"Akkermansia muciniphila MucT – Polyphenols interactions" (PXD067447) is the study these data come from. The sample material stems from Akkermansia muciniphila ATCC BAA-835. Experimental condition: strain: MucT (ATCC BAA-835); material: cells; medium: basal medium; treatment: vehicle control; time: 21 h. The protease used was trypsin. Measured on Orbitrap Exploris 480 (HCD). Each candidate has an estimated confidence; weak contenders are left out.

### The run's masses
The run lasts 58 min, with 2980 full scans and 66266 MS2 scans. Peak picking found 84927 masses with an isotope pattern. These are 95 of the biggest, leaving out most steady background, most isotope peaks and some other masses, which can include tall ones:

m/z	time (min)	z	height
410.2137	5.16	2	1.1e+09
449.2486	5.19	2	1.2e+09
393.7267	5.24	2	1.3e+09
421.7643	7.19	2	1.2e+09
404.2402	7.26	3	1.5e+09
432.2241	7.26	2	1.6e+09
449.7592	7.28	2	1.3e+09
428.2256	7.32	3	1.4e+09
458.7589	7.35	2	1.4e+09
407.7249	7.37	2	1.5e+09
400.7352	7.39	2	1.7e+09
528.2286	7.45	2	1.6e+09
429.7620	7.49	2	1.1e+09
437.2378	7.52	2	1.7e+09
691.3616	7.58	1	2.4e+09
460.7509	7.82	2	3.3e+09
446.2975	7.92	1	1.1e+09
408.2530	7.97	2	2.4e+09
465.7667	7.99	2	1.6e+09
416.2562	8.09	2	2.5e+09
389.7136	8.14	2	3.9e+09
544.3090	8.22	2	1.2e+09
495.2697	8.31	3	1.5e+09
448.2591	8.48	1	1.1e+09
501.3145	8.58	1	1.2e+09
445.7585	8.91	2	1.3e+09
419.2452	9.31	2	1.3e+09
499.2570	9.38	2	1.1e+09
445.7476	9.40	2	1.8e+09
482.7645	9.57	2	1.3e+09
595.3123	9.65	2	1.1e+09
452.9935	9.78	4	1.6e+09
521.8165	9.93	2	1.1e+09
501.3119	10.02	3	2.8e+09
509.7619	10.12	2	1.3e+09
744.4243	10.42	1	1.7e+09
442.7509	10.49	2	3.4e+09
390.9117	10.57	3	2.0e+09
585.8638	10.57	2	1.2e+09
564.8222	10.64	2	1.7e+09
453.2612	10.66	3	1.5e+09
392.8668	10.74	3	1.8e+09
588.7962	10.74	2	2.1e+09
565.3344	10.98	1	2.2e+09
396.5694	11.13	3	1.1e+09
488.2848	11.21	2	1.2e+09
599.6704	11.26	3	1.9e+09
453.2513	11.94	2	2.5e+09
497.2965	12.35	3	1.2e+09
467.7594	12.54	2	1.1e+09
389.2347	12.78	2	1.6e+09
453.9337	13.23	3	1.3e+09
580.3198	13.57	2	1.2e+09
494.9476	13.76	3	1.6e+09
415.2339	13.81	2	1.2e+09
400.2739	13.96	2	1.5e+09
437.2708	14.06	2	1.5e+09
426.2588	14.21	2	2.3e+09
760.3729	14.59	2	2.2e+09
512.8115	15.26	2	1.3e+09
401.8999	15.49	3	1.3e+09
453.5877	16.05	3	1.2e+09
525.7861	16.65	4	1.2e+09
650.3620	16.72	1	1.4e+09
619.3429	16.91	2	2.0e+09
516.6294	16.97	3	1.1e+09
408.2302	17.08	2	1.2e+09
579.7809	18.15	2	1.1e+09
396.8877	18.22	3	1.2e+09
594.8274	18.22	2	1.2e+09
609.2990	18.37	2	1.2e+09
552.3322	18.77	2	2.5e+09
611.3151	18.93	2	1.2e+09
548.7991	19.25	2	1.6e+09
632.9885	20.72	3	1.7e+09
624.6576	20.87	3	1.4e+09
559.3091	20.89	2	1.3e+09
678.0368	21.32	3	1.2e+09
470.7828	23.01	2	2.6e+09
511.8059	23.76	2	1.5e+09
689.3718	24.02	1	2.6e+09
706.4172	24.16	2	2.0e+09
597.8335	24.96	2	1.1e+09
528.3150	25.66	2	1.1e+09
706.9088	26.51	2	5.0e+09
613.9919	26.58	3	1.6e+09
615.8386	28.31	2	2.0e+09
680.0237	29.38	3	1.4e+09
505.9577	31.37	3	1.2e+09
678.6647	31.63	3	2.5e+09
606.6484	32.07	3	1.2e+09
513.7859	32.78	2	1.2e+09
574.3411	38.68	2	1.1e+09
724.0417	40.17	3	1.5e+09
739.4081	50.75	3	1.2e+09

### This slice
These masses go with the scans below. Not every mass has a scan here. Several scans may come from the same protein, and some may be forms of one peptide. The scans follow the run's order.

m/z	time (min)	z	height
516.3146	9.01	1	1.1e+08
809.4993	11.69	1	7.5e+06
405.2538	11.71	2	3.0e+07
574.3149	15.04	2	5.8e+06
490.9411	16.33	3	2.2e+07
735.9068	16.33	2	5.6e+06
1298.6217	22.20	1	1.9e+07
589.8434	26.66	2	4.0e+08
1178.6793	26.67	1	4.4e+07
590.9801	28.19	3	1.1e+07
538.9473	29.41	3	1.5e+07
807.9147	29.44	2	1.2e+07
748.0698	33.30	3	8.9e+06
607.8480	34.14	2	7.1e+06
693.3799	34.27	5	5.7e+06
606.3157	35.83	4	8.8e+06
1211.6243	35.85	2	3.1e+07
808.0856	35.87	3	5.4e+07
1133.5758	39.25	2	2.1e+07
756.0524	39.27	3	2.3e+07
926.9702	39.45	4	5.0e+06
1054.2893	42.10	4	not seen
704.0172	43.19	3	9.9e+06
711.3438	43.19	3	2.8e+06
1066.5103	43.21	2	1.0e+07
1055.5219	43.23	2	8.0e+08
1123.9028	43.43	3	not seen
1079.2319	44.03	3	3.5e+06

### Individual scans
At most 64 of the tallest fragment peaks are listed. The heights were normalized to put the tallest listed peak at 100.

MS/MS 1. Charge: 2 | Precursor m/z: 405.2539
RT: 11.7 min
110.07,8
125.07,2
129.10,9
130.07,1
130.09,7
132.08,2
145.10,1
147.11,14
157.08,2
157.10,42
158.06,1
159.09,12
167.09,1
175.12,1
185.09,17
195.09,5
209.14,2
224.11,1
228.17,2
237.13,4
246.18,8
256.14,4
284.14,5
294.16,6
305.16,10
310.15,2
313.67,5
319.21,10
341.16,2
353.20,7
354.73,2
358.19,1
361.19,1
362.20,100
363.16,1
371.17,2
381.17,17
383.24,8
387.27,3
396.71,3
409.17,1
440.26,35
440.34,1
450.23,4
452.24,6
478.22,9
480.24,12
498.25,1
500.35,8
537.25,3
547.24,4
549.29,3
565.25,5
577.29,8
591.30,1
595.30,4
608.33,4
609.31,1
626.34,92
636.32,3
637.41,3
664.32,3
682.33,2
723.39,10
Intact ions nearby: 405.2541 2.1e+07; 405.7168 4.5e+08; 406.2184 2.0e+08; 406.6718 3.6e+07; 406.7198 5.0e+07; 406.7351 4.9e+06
Possible peptides:
#1 TAHLVIR	90%
From: Uncharacterized protein (Amuc_2133, B2UPR4)
Ions assigned:
  175.12 y_1
  387.27 y_3
  500.35 y_4
  637.41 y_5
  319.21 y_5 2+
  354.73 y_6 2+
  310.15 b_3
  145.10 a_2
  110.07 H immonium
Probable second peptide in the scan: SPWGHVK (2+), giving y_1 147.11, b_2 185.09, y_2 246.18, b_3 371.17, y_3 383.24, y_4 440.26, b_5 565.25, y_5 626.34, b_6 664.32, y_6 723.39

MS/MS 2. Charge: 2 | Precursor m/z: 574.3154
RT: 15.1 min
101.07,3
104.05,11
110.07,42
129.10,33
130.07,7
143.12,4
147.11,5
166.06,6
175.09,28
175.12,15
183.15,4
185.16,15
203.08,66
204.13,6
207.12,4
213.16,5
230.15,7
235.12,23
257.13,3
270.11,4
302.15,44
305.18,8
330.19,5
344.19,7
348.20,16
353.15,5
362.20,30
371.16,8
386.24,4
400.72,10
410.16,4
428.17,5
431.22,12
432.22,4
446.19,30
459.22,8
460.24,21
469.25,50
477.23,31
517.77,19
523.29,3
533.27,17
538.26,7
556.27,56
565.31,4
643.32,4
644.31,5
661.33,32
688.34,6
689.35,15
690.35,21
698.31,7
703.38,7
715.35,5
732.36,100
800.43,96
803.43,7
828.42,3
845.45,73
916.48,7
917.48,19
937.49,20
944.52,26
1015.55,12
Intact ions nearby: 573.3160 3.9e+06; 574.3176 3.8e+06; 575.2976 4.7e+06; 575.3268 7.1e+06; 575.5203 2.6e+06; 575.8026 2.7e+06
Possible peptides:
#1 IPHPENALTR	99%
From: Uncharacterized protein (Amuc_2133, B2UPR4)
Ions assigned:
  175.12 y_1
  703.38 y_6
  800.43 y_7
  400.72 y_7 2+
  937.49 y_8
  469.25 y_8 2+
  517.77 y_9 2+
  348.20 b_3
  688.34 b_6
  460.24 y_8-H2O 2+
  330.19 b_3-H2O
  183.15 a_2
  565.31 parent-H2O 2+
  110.07 H immonium
Probable second peptide in the scan: MAVIAQTQER (2+), giving b_2 203.08, b_3 302.15, y_4 533.27, y_5 661.33, y_6 732.36, y_7 845.45, y_8 944.52, y_9 1015.55

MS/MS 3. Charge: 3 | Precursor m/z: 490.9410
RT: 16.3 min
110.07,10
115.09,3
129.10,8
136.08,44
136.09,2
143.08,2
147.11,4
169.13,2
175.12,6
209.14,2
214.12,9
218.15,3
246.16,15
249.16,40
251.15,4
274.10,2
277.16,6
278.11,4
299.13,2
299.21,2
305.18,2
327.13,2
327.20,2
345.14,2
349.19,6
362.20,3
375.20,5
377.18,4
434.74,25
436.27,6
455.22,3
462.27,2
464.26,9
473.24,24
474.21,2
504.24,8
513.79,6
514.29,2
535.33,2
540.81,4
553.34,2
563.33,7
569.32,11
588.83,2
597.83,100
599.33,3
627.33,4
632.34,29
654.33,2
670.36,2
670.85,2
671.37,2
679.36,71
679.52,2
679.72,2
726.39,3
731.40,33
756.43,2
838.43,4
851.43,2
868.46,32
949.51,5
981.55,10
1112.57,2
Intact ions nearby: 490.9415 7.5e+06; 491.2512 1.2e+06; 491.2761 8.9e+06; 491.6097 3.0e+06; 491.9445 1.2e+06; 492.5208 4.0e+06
Possible peptides:
#1 IYGGVLHVKEEAR	99%
From: Uncharacterized protein (Amuc_2133, B2UPR4)
Ions assigned:
  175.12 y_1
  246.16 y_2
  375.20 y_3
  504.24 y_4
  632.34 y_5
  731.40 y_6
  868.46 y_7
  434.74 y_7 2+
  981.55 y_8
  540.81 y_9 2+
  569.32 y_10 2+
  597.83 y_11 2+
  679.36 y_12 2+
  277.16 b_2
  851.43 y_7-NH3
  588.83 y_11-H2O 2+
  670.36 y_12-H2O 2+
  670.85 y_12-NH3 2+
  249.16 a_2
  214.12 int. GGV
  251.15 int. LH
  278.11 int. YGG
  327.20 int. GGVL
  377.18 int. YGGV
  110.07 H immonium
  136.08 Y immonium

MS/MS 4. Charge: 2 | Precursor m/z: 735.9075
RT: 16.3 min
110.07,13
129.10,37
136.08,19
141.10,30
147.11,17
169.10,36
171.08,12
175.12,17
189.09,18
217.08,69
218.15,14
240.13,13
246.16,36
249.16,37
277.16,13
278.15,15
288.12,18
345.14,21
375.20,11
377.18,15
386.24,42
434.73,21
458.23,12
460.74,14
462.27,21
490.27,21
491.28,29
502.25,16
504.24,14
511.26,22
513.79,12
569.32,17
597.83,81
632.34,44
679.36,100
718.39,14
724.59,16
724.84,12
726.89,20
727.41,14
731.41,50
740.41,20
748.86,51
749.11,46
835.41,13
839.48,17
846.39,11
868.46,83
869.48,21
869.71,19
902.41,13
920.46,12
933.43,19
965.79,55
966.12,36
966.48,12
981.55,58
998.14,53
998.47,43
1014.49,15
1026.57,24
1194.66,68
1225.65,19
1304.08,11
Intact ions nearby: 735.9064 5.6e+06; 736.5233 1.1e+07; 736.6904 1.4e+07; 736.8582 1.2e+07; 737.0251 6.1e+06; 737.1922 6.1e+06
Same neutral mass as scan 3, in a different charge state and at about the same time. Recurring here: scan 3's y_5, y_6, y_7, y_7 2+, y_8, y_10 2+, y_11 2+ and y_12 2+.
Possible peptides:
#1 IYGGVLHVKEEAR	99%
From: Uncharacterized protein (Amuc_2133, B2UPR4)
Ions assigned:
  175.12 y_1
  246.16 y_2
  375.20 y_3
  504.24 y_4
  632.34 y_5
  731.41 y_6
  868.46 y_7
  434.73 y_7 2+
  981.55 y_8
  491.28 y_8 2+
  569.32 y_10 2+
  1194.66 y_11
  597.83 y_11 2+
  679.36 y_12 2+
  277.16 b_2
  490.27 b_5
  740.41 b_7
  839.48 b_8
  1225.65 b_11
  249.16 a_2
  462.27 a_5
  377.18 int. YGGV
  458.23 int. KEEA
  110.07 H immonium
  136.08 Y immonium

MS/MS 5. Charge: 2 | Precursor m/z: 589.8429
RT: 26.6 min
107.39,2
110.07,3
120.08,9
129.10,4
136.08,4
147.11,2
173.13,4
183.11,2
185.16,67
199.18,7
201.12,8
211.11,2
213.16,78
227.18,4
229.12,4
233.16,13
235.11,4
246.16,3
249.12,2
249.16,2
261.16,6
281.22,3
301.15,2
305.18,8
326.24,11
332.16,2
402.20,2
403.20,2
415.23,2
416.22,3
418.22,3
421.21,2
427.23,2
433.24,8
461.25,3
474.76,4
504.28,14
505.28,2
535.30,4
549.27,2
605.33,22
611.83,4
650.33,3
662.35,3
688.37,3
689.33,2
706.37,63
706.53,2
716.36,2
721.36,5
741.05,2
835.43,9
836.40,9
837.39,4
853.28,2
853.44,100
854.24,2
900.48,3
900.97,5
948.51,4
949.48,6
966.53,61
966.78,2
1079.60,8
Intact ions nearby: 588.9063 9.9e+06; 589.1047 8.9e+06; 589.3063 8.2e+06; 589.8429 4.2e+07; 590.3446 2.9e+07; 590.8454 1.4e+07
Possible peptides:
#1 VLIFTTAQSAK	99%
From: Prepilin-type N-terminal cleavage/methylation domain-containing protein (Amuc_0394, B2UNC1)
Ions assigned:
  147.11 y_1
  305.18 y_3
  433.24 y_4
  504.28 y_5
  605.33 y_6
  706.37 y_7
  853.44 y_8
  427.23 y_8 2+
  966.53 y_9
  1079.60 y_10
  213.16 b_2
  326.24 b_3
  129.10 y_1-H2O
  201.12 y_2-NH3
  415.23 y_4-H2O
  416.22 y_4-NH3
  688.37 y_7-H2O
  835.43 y_8-H2O
  418.22 y_8-H2O 2+
  948.51 y_9-H2O
  474.76 y_9-H2O 2+
  185.16 a_2
  199.18 int. LI-CO
  227.18 int. LI
  233.16 int. IF-CO
  249.12 int. FT
  261.16 int. IF
  301.15 int. TAQ
  402.20 int. TTAQ
  421.21 int. FTTA
  120.08 F immonium

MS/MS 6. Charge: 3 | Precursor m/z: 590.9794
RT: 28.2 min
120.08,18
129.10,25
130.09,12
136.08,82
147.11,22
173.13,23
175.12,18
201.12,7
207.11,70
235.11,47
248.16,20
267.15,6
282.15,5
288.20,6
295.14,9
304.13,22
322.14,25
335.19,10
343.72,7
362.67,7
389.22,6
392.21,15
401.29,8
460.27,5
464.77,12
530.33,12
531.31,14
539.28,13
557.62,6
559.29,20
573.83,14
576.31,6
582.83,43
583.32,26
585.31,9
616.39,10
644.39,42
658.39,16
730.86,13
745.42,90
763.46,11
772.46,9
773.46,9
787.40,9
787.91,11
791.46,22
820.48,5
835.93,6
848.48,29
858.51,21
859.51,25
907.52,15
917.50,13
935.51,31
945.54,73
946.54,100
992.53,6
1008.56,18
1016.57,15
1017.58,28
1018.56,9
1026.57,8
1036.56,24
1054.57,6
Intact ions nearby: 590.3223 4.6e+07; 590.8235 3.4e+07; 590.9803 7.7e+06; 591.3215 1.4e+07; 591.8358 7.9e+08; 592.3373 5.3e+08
Possible peptides:
#1 TREAEHVFDELLRR	60%
From: Uncharacterized protein (Amuc_2133, B2UPR4), if the peptide is right
Ions assigned:
  175.12 y_1
  343.72 y_5 2+
  362.67 b_6 2+
  585.31 parent-NH3 3+
  120.08 F immonium
Probable second peptide in the scan: RFGVALFGSTK (2+), giving y_1 147.11, y_2 248.16, y_3 335.19, y_4 392.21, b_4 460.27, y_5 539.28, b_6 644.39, b_7 791.46, b_8 848.48, b_9 935.51, y_10 1026.57, b_10 1036.56

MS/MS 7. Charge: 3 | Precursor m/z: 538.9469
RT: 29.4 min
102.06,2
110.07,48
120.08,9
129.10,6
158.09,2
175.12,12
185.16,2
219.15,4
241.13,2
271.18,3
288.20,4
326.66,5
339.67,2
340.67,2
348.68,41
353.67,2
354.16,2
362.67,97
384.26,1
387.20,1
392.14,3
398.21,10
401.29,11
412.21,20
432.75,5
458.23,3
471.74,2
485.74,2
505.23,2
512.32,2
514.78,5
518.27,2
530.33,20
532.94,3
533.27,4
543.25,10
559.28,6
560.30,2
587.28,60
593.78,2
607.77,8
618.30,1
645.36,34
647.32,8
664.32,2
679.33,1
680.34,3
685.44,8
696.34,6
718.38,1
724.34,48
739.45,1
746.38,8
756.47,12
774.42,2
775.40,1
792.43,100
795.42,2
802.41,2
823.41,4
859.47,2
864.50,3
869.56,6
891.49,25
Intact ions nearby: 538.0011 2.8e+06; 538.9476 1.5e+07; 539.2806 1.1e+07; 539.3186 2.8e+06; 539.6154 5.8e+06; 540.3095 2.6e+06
Possible peptides:
#1 TREAEHVFDELLR	99%
From: Uncharacterized protein (Amuc_2133, B2UPR4)
Ions assigned:
  175.12 y_1
  288.20 y_2
  401.29 y_3
  530.33 y_4
  645.36 y_5
  792.43 y_6
  891.49 y_7
  514.78 y_8 2+
  387.20 b_3
  458.23 b_4
  587.28 b_5
  724.34 b_6
  362.67 b_6 2+
  823.41 b_7
  412.21 b_7 2+
  485.74 b_8 2+
  543.25 b_9 2+
  607.77 b_10 2+
  664.32 b_11 2+
  158.09 y_1-NH3
  271.18 y_2-NH3
  384.26 y_3-NH3
  512.32 y_4-H2O
  774.42 y_6-H2O
  775.40 y_6-NH3
  241.13 b_2-NH3
  353.67 b_6-H2O 2+
  354.16 b_6-NH3 2+
  559.28 a_5
  696.34 a_6
  532.94 parent-H2O 3+
  533.27 parent-NH3 3+
  392.14 int. FDE
  505.23 int. FDEL
  102.06 E immonium
  110.07 H immonium
  120.08 F immonium
Probable second peptide in the scan: KFGGQEVIAGNIIIR (3+), giving b_5 518.27, b_6 647.32, y_6 685.44, b_7 746.38, y_7 756.47, b_8 859.47, y_8 869.56

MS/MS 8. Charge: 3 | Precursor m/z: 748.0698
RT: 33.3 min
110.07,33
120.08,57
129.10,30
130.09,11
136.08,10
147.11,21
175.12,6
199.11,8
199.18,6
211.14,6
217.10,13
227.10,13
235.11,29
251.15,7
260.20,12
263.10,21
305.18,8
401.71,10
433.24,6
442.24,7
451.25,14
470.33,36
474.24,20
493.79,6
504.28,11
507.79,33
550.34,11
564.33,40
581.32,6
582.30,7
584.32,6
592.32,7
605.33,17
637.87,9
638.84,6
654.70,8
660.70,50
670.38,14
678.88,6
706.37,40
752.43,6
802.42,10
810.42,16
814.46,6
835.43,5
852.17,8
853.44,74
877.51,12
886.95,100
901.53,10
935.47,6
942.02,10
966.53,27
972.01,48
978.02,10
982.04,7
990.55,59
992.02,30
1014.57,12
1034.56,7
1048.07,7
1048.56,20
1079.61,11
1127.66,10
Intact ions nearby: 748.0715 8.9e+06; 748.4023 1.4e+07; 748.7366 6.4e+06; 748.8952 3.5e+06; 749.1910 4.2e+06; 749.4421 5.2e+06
Against scan 5, the neutral mass is about 1063.52 Da heavier. Shared peaks include scan 5's y_3, y_4, y_5, y_6, y_7, y_8, y_9 and y_10.
Possible peptides:
#1 FDPESFRGKVLIFTTAQSAK	99%
From: Prepilin-type N-terminal cleavage/methylation domain-containing protein (Amuc_0394, B2UNC1)
Ions assigned:
  147.11 y_1
  305.18 y_3
  433.24 y_4
  504.28 y_5
  605.33 y_6
  706.37 y_7
  853.44 y_8
  966.53 y_9
  1079.61 y_10
  877.51 y_16 2+
  942.02 y_17 2+
  990.55 y_18 2+
  660.70 y_18 3+
  1048.07 y_19 2+
  263.10 b_2
  582.30 b_10 2+
  638.84 b_11 2+
  129.10 y_1-H2O
  130.09 y_1-NH3
  835.43 y_8-H2O
  581.32 y_11-NH3 2+
  982.04 y_18-NH3 2+
  235.11 a_2
  199.11 int. PE-CO
  227.10 int. PE
  120.08 F immonium

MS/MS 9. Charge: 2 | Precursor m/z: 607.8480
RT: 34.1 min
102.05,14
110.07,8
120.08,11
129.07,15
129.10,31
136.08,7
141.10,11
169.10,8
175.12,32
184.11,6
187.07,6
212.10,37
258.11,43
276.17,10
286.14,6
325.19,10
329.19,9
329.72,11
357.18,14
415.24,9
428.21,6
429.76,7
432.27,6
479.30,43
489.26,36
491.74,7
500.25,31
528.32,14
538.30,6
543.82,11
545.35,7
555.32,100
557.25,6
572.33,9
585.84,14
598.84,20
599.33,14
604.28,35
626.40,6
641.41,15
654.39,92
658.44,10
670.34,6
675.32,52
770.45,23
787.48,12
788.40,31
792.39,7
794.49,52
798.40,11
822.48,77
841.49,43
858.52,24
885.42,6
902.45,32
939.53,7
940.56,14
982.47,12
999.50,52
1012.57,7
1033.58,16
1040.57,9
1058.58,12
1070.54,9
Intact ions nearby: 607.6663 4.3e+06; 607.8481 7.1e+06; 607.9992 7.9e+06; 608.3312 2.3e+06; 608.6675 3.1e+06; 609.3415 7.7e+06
Possible peptides: not identified
Some peaks fit a peptide that may have been co-isolated: RLGLDVPAPNLADWQR (3+), giving y_1 175.12, y_3 489.26, b_5 555.32, y_4 604.28, b_6 654.39, y_5 675.32, y_6 788.40, b_8 822.48, y_7 902.45, y_8 999.50, b_10 1033.58, y_9 1070.54

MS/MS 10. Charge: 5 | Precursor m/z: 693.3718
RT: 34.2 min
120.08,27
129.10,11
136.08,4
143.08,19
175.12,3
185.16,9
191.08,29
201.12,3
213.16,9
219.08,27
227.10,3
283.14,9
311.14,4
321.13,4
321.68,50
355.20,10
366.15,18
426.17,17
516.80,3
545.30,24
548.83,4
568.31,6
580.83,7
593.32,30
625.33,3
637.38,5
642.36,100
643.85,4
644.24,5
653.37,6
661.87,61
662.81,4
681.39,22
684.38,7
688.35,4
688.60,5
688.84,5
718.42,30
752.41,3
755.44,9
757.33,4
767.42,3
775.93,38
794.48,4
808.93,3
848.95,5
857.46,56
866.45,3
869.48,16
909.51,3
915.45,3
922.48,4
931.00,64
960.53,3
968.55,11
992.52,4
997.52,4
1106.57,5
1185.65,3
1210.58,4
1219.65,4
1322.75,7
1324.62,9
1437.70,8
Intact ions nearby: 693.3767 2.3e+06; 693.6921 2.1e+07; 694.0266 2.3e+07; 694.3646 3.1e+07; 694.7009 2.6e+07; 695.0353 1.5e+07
Possible peptides:
#1 VLIFTTAQSAKTLELDDNDNLQDTFIPKRR	90%
From: Prepilin-type N-terminal cleavage/methylation domain-containing protein (Amuc_0394, B2UNC1)
Ions assigned:
  175.12 y_1
  516.80 y_8 2+
  637.38 y_10 2+
  808.93 y_13 2+
  866.45 y_14 2+
  997.52 y_26 3+
  213.16 b_2
  580.83 b_11 2+
  752.41 b_14 2+
  915.45 y_15-NH3 2+
  857.46 b_8-NH3
  185.16 a_2
  120.08 F immonium
Probable second peptide in the scan: SMFYDLPEKVNLPPVSSR (3+), giving b_2 219.08, b_3 366.15, y_5 545.30, y_6 642.36, b_5 644.24, y_7 755.44, y_8 869.48, y_9 968.55, b_10 1210.58, y_12 1322.75

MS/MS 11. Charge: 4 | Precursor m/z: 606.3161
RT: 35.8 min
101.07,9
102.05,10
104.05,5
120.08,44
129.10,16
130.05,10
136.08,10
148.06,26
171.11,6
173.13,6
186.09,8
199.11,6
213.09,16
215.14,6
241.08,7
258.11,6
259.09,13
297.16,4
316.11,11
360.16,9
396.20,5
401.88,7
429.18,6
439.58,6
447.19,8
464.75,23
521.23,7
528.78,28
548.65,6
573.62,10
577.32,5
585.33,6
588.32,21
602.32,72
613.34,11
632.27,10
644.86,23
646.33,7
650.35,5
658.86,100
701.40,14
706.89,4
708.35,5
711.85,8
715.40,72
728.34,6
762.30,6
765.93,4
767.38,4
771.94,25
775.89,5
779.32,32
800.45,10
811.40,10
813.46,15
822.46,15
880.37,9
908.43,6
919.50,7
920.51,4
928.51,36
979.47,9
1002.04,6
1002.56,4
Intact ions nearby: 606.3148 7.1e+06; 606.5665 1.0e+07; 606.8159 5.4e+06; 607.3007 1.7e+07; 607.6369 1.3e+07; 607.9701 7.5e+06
Possible peptides:
#1 RRGKDISDQFLILTPDFSGQE	99%
From: Prepilin-type N-terminal cleavage/methylation domain-containing protein (Amuc_0394, B2UNC1)
Ions assigned:
  148.06 y_1
  779.32 y_7
  880.37 y_8
  464.75 b_8 2+
  528.78 b_9 2+
  602.32 b_10 2+
  401.88 b_10 3+
  658.86 b_11 2+
  439.58 b_11 3+
  715.40 b_12 2+
  771.94 b_13 2+
  822.46 b_14 2+
  548.65 b_14 3+
  1002.04 b_17 2+
  130.05 y_1-H2O
  258.11 y_2-H2O
  259.09 y_2-NH3
  316.11 y_3-NH3
  762.30 y_7-NH3
  650.35 b_11-NH3 2+
  706.89 b_12-NH3 2+
  919.50 b_16-H2O 2+
  186.09 int. GQ
  213.09 int. PD
  215.14 int. LT
  360.16 int. PDF
  447.19 int. PDFS
  632.27 int. PDFSGQ
  101.07 Q immonium
  102.05 E immonium
  120.08 F immonium
Probable second peptide in the scan: TPAQMGAALAEAMKNKGM (3+), giving b_2 199.11, y_5 577.32, y_6 708.35, b_8 728.34, y_8 908.43, y_9 979.47

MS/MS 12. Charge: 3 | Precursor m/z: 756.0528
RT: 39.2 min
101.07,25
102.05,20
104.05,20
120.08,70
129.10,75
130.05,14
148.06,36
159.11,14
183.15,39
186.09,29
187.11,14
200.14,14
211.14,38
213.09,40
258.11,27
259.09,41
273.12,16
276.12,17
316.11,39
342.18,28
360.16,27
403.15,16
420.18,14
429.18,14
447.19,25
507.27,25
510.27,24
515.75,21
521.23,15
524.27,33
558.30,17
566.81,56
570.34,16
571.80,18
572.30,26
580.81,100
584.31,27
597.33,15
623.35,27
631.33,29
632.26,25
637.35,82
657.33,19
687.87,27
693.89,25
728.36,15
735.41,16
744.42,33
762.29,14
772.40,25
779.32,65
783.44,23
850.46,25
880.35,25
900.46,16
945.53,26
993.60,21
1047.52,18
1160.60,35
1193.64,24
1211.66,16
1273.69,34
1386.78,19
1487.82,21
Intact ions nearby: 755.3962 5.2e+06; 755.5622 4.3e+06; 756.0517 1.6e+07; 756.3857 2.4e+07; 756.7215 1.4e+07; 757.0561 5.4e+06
Relative to scan 11, this peptide measures about 156.10 Da lighter. The peaks in common include scan 11's y_1 and y_7. Moved by the same mass, divided by the ion's charge: that scan's b_10 2+ to 524.27 (b_9 2+ here), b_11 2+ to 580.81 (b_10 2+ here), b_12 2+ to 637.35 (b_11 2+ here), b_13 2+ to 693.89 (b_12 2+ here), b_14 2+ to 744.42 (b_13 2+ here).
Possible peptides:
#1 RGKDISDQFLILTPDFSGQE	99%
From: Prepilin-type N-terminal cleavage/methylation domain-containing protein (Amuc_0394, B2UNC1)
Ions assigned:
  148.06 y_1
  276.12 y_2
  420.18 y_4
  779.32 y_7
  570.34 b_5
  772.40 b_7
  900.46 b_8
  1047.52 b_9
  524.27 b_9 2+
  1160.60 b_10
  580.81 b_10 2+
  1273.69 b_11
  637.35 b_11 2+
  1386.78 b_12
  693.89 b_12 2+
  1487.82 b_13
  744.42 b_13 2+
  850.46 b_15 2+
  130.05 y_1-H2O
  258.11 y_2-H2O
  259.09 y_2-NH3
  316.11 y_3-NH3
  403.15 y_4-NH3
  762.29 y_7-NH3
  515.75 b_9-NH3 2+
  571.80 b_10-H2O 2+
  572.30 b_10-NH3 2+
  735.41 b_13-H2O 2+
  186.09 int. GQ
  213.09 int. PD
  273.12 int. SGQ
  360.16 int. PDF
  447.19 int. PDFS
  101.07 Q immonium
  102.05 E immonium
  120.08 F immonium

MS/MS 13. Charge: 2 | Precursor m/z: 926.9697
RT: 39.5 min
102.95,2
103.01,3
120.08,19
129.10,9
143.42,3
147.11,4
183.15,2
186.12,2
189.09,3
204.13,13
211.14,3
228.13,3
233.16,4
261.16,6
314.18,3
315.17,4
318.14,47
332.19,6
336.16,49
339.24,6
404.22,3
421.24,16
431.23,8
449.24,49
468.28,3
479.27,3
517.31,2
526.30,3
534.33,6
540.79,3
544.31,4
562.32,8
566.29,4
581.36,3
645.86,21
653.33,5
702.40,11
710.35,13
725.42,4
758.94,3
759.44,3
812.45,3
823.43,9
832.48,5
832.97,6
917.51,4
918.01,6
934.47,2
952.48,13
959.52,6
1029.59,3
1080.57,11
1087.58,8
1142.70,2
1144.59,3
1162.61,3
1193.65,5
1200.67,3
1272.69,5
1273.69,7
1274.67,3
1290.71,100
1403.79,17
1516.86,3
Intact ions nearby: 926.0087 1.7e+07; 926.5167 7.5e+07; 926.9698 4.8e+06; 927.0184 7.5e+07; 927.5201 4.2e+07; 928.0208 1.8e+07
Possible peptides: no confident match
Some peaks fit a peptide that may have been co-isolated: STFILPLKELGSSFQGK (2+), giving y_1 147.11, b_2 189.09, y_2 204.13, y_3 332.19, b_3 336.16, b_4 449.24, b_5 562.32, y_5 566.29, y_6 653.33, y_7 710.35, y_8 823.43, y_9 952.48, b_9 1029.59, y_10 1080.57, y_11 1193.65, y_12 1290.71, y_13 1403.79

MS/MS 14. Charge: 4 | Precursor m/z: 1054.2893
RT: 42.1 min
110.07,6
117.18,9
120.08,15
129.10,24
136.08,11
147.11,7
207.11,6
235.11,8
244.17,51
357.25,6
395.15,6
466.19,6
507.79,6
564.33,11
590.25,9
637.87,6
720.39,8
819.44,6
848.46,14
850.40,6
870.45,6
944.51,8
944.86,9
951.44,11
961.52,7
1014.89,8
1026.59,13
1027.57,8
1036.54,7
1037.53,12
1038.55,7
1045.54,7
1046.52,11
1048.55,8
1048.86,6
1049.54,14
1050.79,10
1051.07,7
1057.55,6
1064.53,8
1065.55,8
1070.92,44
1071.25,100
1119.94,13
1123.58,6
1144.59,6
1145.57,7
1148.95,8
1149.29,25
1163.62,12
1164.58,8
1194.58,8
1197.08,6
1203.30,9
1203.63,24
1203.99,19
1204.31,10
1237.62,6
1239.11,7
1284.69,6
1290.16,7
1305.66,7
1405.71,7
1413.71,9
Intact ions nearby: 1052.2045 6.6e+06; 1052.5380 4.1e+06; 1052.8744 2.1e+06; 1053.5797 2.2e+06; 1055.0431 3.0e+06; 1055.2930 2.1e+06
Possible peptides:
#1 FDPESFRGKVLIFTTAQSAKTLELDDNDNLQDTFIPK	90%
From: Prepilin-type N-terminal cleavage/methylation domain-containing protein (Amuc_0394, B2UNC1)
Ions assigned:
  147.11 y_1
  244.17 y_2
  357.25 y_3
  720.39 y_6
  848.46 y_7
  961.52 y_8
  1064.53 b_9
  819.44 b_14 2+
  1048.55 b_19 2+
  1237.62 b_33 3+
  129.10 y_1-H2O
  944.51 y_8-NH3
  1057.55 y_9-H2O
  1194.58 y_21-NH3 2+
  1046.52 b_9-H2O
  1145.57 b_10-H2O
  235.11 a_2
  120.08 F immonium

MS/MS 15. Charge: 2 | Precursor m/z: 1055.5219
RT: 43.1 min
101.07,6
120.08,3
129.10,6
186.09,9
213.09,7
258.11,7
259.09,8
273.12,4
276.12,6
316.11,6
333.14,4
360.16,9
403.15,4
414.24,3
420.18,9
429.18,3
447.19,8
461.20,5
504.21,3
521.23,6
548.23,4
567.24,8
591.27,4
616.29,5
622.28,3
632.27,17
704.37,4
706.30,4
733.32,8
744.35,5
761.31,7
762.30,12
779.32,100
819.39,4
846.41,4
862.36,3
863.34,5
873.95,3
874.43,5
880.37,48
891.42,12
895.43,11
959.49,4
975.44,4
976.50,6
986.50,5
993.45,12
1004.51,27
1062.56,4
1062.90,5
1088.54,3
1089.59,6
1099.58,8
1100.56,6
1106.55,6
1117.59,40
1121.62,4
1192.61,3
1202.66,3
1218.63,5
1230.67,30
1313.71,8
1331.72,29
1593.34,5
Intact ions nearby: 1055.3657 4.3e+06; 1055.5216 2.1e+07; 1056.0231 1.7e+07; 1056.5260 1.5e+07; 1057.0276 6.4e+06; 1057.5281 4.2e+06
Against scan 12, this peptide measures about 156.11 Da lighter. The peaks in common include that scan's y_2, y_4 and y_7. Shifted by that mass: scan 12's b_5 to 414.24 (b_4 here), b_7 to 616.29 (b_6 here), b_8 to 744.35 (b_7 here), b_9 to 891.42 (b_8 here), b_10 to 1004.51 (b_9 here).
Possible peptides:
#1 GKDISDQFLILTPDFSGQE	99%
From: Prepilin-type N-terminal cleavage/methylation domain-containing protein (Amuc_0394, B2UNC1)
Ions assigned:
  276.12 y_2
  333.14 y_3
  420.18 y_4
  567.24 y_5
  779.32 y_7
  880.37 y_8
  993.45 y_9
  1106.55 y_10
  414.24 b_4
  616.29 b_6
  744.35 b_7
  891.42 b_8
  1004.51 b_9
  1117.59 b_10
  1230.67 b_11
  1331.72 b_12
  258.11 y_2-H2O
  259.09 y_2-NH3
  316.11 y_3-NH3
  403.15 y_4-NH3
  761.31 y_7-H2O
  762.30 y_7-NH3
  862.36 y_8-H2O
  863.34 y_8-NH3
  975.44 y_9-H2O
  1088.54 y_10-H2O
  986.50 b_9-H2O
  1099.58 b_10-H2O
  1100.56 b_10-NH3
  1313.71 b_12-H2O
  1089.59 a_10
  186.09 int. GQ
  213.09 int. PD
  273.12 int. SGQ
  360.16 int. PDF
  447.19 int. PDFS
  461.20 int. TPDF
  632.27 int. PDFSGQ
  101.07 Q immonium
  120.08 F immonium

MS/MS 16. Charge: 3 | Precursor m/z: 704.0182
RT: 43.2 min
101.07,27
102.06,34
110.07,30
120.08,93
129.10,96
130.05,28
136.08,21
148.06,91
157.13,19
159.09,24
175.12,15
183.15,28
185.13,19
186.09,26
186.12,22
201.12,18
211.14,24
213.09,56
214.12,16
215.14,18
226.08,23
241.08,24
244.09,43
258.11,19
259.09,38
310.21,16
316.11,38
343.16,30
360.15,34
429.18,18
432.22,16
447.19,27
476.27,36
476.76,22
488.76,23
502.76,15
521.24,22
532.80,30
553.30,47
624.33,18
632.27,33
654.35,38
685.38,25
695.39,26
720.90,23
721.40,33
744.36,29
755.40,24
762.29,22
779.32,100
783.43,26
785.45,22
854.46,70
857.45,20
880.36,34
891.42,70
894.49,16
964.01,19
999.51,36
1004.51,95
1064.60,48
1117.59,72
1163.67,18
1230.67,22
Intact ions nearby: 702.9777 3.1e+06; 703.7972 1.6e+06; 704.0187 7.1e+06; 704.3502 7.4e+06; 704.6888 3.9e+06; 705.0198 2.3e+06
Same neutral mass as scan 15, in a different charge state and at about the same time. Recurring here: that scan's b_7, b_8, b_9, b_10, b_11 and y_7.
Possible peptides:
#1 GKDISDQFLILTPDFSGQE	90%
From: Prepilin-type N-terminal cleavage/methylation domain-containing protein (Amuc_0394, B2UNC1)
Ions assigned:
  148.06 y_1
  779.32 y_7
  186.12 b_2
  744.36 b_7
  891.42 b_8
  1004.51 b_9
  502.76 b_9 2+
  1117.59 b_10
  1230.67 b_11
  130.05 y_1-H2O
  258.11 y_2-H2O
  259.09 y_2-NH3
  316.11 y_3-NH3
  762.29 y_7-NH3
  360.15 int. PDF
  447.19 int. PDFS
  632.27 int. PDFSGQ
  101.07 Q immonium
  102.06 E immonium
  120.08 F immonium

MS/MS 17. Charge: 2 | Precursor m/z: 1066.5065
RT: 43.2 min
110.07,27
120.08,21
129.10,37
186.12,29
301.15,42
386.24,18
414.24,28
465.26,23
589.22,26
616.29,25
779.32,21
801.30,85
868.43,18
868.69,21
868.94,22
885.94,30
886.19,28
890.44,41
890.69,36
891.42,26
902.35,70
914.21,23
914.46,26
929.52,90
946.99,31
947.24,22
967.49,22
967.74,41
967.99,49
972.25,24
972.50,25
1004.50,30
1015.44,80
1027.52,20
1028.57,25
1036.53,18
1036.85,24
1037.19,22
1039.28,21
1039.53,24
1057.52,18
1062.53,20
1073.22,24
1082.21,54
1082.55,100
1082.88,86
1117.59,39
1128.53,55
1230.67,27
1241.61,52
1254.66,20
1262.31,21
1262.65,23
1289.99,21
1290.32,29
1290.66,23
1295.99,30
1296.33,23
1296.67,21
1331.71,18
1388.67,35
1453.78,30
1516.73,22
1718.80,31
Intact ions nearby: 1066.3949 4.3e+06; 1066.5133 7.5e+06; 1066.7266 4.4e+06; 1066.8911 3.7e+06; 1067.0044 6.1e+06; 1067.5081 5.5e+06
Relative to scan 16, the neutral mass is about 21.97 Da heavier. Recurring here: that scan's b_2, b_8, b_9, b_10 and b_11. Shifted by that mass: scan 16's y_7 to 801.30.
Possible peptides:
#1 GKDISDQFLILTPDFSGQE plus a sodium ion in place of a proton (+21.982 Da), site not determined	90%
From: Prepilin-type N-terminal cleavage/methylation domain-containing protein (Amuc_0394, B2UNC1)
Ions assigned:
  589.22 y_5
  801.30 y_7
  902.35 y_8
  1015.44 y_9
  1128.53 y_10
  1241.61 y_11
  1388.67 y_12
  1516.73 y_13
  1718.80 y_15
  186.12 b_2
  301.15 b_3
  414.24 b_4
  616.29 b_6
  891.42 b_8
  1004.50 b_9
  1117.59 b_10
  1230.67 b_11
  1331.71 b_12
  386.24 a_4
  1057.52 parent-H2O 2+
  120.08 F immonium

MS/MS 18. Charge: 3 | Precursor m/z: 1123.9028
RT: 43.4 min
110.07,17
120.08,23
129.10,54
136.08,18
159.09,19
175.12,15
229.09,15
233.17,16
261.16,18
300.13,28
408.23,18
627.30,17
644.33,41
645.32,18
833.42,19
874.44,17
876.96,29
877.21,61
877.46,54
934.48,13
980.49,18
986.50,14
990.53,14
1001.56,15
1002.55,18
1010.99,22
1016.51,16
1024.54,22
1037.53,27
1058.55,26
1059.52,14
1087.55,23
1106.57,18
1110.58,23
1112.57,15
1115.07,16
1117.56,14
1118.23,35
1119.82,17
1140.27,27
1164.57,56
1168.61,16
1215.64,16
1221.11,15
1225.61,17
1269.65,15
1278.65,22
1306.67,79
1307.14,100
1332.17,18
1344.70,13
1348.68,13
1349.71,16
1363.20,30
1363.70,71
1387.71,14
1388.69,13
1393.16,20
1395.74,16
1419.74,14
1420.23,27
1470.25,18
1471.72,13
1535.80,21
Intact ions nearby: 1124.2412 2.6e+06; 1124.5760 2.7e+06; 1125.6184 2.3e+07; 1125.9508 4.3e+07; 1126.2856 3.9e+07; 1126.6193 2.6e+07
Possible peptides:
#1 NGGAMTLLGNLPDHMTVFLGDKANGSLEINGGR	90%
From: Uncharacterized protein (Amuc_2133, B2UPR4)
Ions assigned:
  175.12 y_1
  645.32 y_6
  1016.51 y_10
  1087.55 y_11
  1215.64 y_12
  1387.71 y_14
  1058.55 y_20 2+
  1164.57 y_22 2+
  1221.11 y_23 2+
  1306.67 y_25 2+
  1419.74 y_27 2+
  1470.25 y_28 2+
  1535.80 y_29 2+
  229.09 b_3
  300.13 b_4
  1363.20 b_27 2+
  627.30 b_7-H2O
  1024.54 b_11-H2O
  1225.61 b_24-H2O 2+
  1118.23 parent-NH3 3+
  110.07 H immonium
  120.08 F immonium
  1363.70 b_27 2+ M+1
  1420.23 y_27 2+ M+1

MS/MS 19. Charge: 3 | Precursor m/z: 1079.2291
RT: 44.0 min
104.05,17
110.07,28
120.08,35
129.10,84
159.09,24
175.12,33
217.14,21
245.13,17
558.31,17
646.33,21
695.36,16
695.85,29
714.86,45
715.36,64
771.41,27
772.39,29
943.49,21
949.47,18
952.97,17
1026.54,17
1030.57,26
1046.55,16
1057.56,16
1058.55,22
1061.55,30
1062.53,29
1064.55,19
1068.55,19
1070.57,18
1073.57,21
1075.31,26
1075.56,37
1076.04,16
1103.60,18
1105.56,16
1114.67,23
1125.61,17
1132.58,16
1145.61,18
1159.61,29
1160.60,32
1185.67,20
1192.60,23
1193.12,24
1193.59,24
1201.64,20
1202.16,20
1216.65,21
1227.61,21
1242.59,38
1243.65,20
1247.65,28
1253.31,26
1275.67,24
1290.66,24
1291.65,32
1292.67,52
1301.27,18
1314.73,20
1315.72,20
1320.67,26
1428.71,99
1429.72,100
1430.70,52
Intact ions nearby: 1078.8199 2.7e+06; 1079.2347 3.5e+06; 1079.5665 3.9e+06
Possible peptides:
#1 VGIGSSVGEYPLM(+15.99)VTSVLPGEDGSTVVAGNAVR isolated at M+2	60%
From: Prepilin-type N-terminal cleavage/methylation domain-containing protein (Amuc_0394, B2UNC1), if the peptide is right
Ions assigned:
  175.12 y_1
  1030.57 y_11
  1145.61 y_12
  1428.71 y_15
  714.86 y_15 2+
  771.41 y_16 2+
  949.47 b_10
  1159.61 b_12
  129.10 a_2
  104.05 M immonium
  715.36 y_15 2+ M+1
  1429.72 y_15 M+1

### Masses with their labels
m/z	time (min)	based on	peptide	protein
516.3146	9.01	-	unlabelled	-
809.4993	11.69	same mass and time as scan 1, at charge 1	TAHLVIR	Uncharacterized protein (B2UPR4)
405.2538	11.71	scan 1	TAHLVIR	Uncharacterized protein (B2UPR4)
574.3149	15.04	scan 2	IPHPENALTR	Uncharacterized protein (B2UPR4)
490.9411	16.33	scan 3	IYGGVLHVKEEAR	Uncharacterized protein (B2UPR4)
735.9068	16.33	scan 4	IYGGVLHVKEEAR	Uncharacterized protein (B2UPR4)
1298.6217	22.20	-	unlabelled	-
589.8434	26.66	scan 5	VLIFTTAQSAK	Prepilin-type N-terminal cleavage/methylation domain-containing protein (B2UNC1)
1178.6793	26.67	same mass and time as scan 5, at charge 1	VLIFTTAQSAK	Prepilin-type N-terminal cleavage/methylation domain-containing protein (B2UNC1)
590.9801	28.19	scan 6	TREAEHVFDELLRR (uncertain)	Uncharacterized protein (B2UPR4), if the peptide is right
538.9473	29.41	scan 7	TREAEHVFDELLR	Uncharacterized protein (B2UPR4)
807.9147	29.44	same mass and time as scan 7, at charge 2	TREAEHVFDELLR	Uncharacterized protein (B2UPR4)
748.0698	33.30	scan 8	FDPESFRGKVLIFTTAQSAK	Prepilin-type N-terminal cleavage/methylation domain-containing protein (B2UNC1)
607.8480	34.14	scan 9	unlabelled	-
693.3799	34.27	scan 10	VLIFTTAQSAKTLELDDNDNLQDTFIPKRR	Prepilin-type N-terminal cleavage/methylation domain-containing protein (B2UNC1)
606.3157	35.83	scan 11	RRGKDISDQFLILTPDFSGQE	Prepilin-type N-terminal cleavage/methylation domain-containing protein (B2UNC1)
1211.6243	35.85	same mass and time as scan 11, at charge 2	RRGKDISDQFLILTPDFSGQE	Prepilin-type N-terminal cleavage/methylation domain-containing protein (B2UNC1)
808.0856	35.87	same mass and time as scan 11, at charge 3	RRGKDISDQFLILTPDFSGQE	Prepilin-type N-terminal cleavage/methylation domain-containing protein (B2UNC1)
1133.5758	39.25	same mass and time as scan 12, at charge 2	RGKDISDQFLILTPDFSGQE	Prepilin-type N-terminal cleavage/methylation domain-containing protein (B2UNC1)
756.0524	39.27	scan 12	RGKDISDQFLILTPDFSGQE	Prepilin-type N-terminal cleavage/methylation domain-containing protein (B2UNC1)
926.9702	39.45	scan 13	unlabelled	-
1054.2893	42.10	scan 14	FDPESFRGKVLIFTTAQSAKTLELDDNDNLQDTFIPK	Prepilin-type N-terminal cleavage/methylation domain-containing protein (B2UNC1)
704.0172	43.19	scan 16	GKDISDQFLILTPDFSGQE	Prepilin-type N-terminal cleavage/methylation domain-containing protein (B2UNC1)
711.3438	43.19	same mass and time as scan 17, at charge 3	GKDISDQFLILTPDFSGQE plus a sodium ion in place of a proton (+21.982 Da), site not determined	Prepilin-type N-terminal cleavage/methylation domain-containing protein (B2UNC1)
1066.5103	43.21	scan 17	GKDISDQFLILTPDFSGQE with a sodium ion in place of a proton (+21.982 Da) (unlocalised)	Prepilin-type N-terminal cleavage/methylation domain-containing protein (B2UNC1)
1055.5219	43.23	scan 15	GKDISDQFLILTPDFSGQE	Prepilin-type N-terminal cleavage/methylation domain-containing protein (B2UNC1)
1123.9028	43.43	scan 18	NGGAMTLLGNLPDHMTVFLGDKANGSLEINGGR	Uncharacterized protein (B2UPR4)
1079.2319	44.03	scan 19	VGIGSSVGEYPLM(+15.99)VTSVLPGEDGSTVVAGNAVR isolated at M+2 (uncertain)	Prepilin-type N-terminal cleavage/methylation domain-containing protein (B2UNC1), if the peptide is right

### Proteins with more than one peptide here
- Scans 1, 2, 3, 4, 7 and 18: 5 peptides of Uncharacterized protein (Amuc_2133, B2UPR4). These scans cover residues 75-114, 173-185 and 229-251 of its 315 residues. Scan 6 may belong here too.
- Scans 5, 8, 10, 11, 12, 14, 15, 16 and 17: 7 peptides of Prepilin-type N-terminal cleavage/methylation domain-containing protein (Amuc_0394, B2UNC1). These scans cover residues 195-252 of its 252 residues. Scan 19 may belong here too.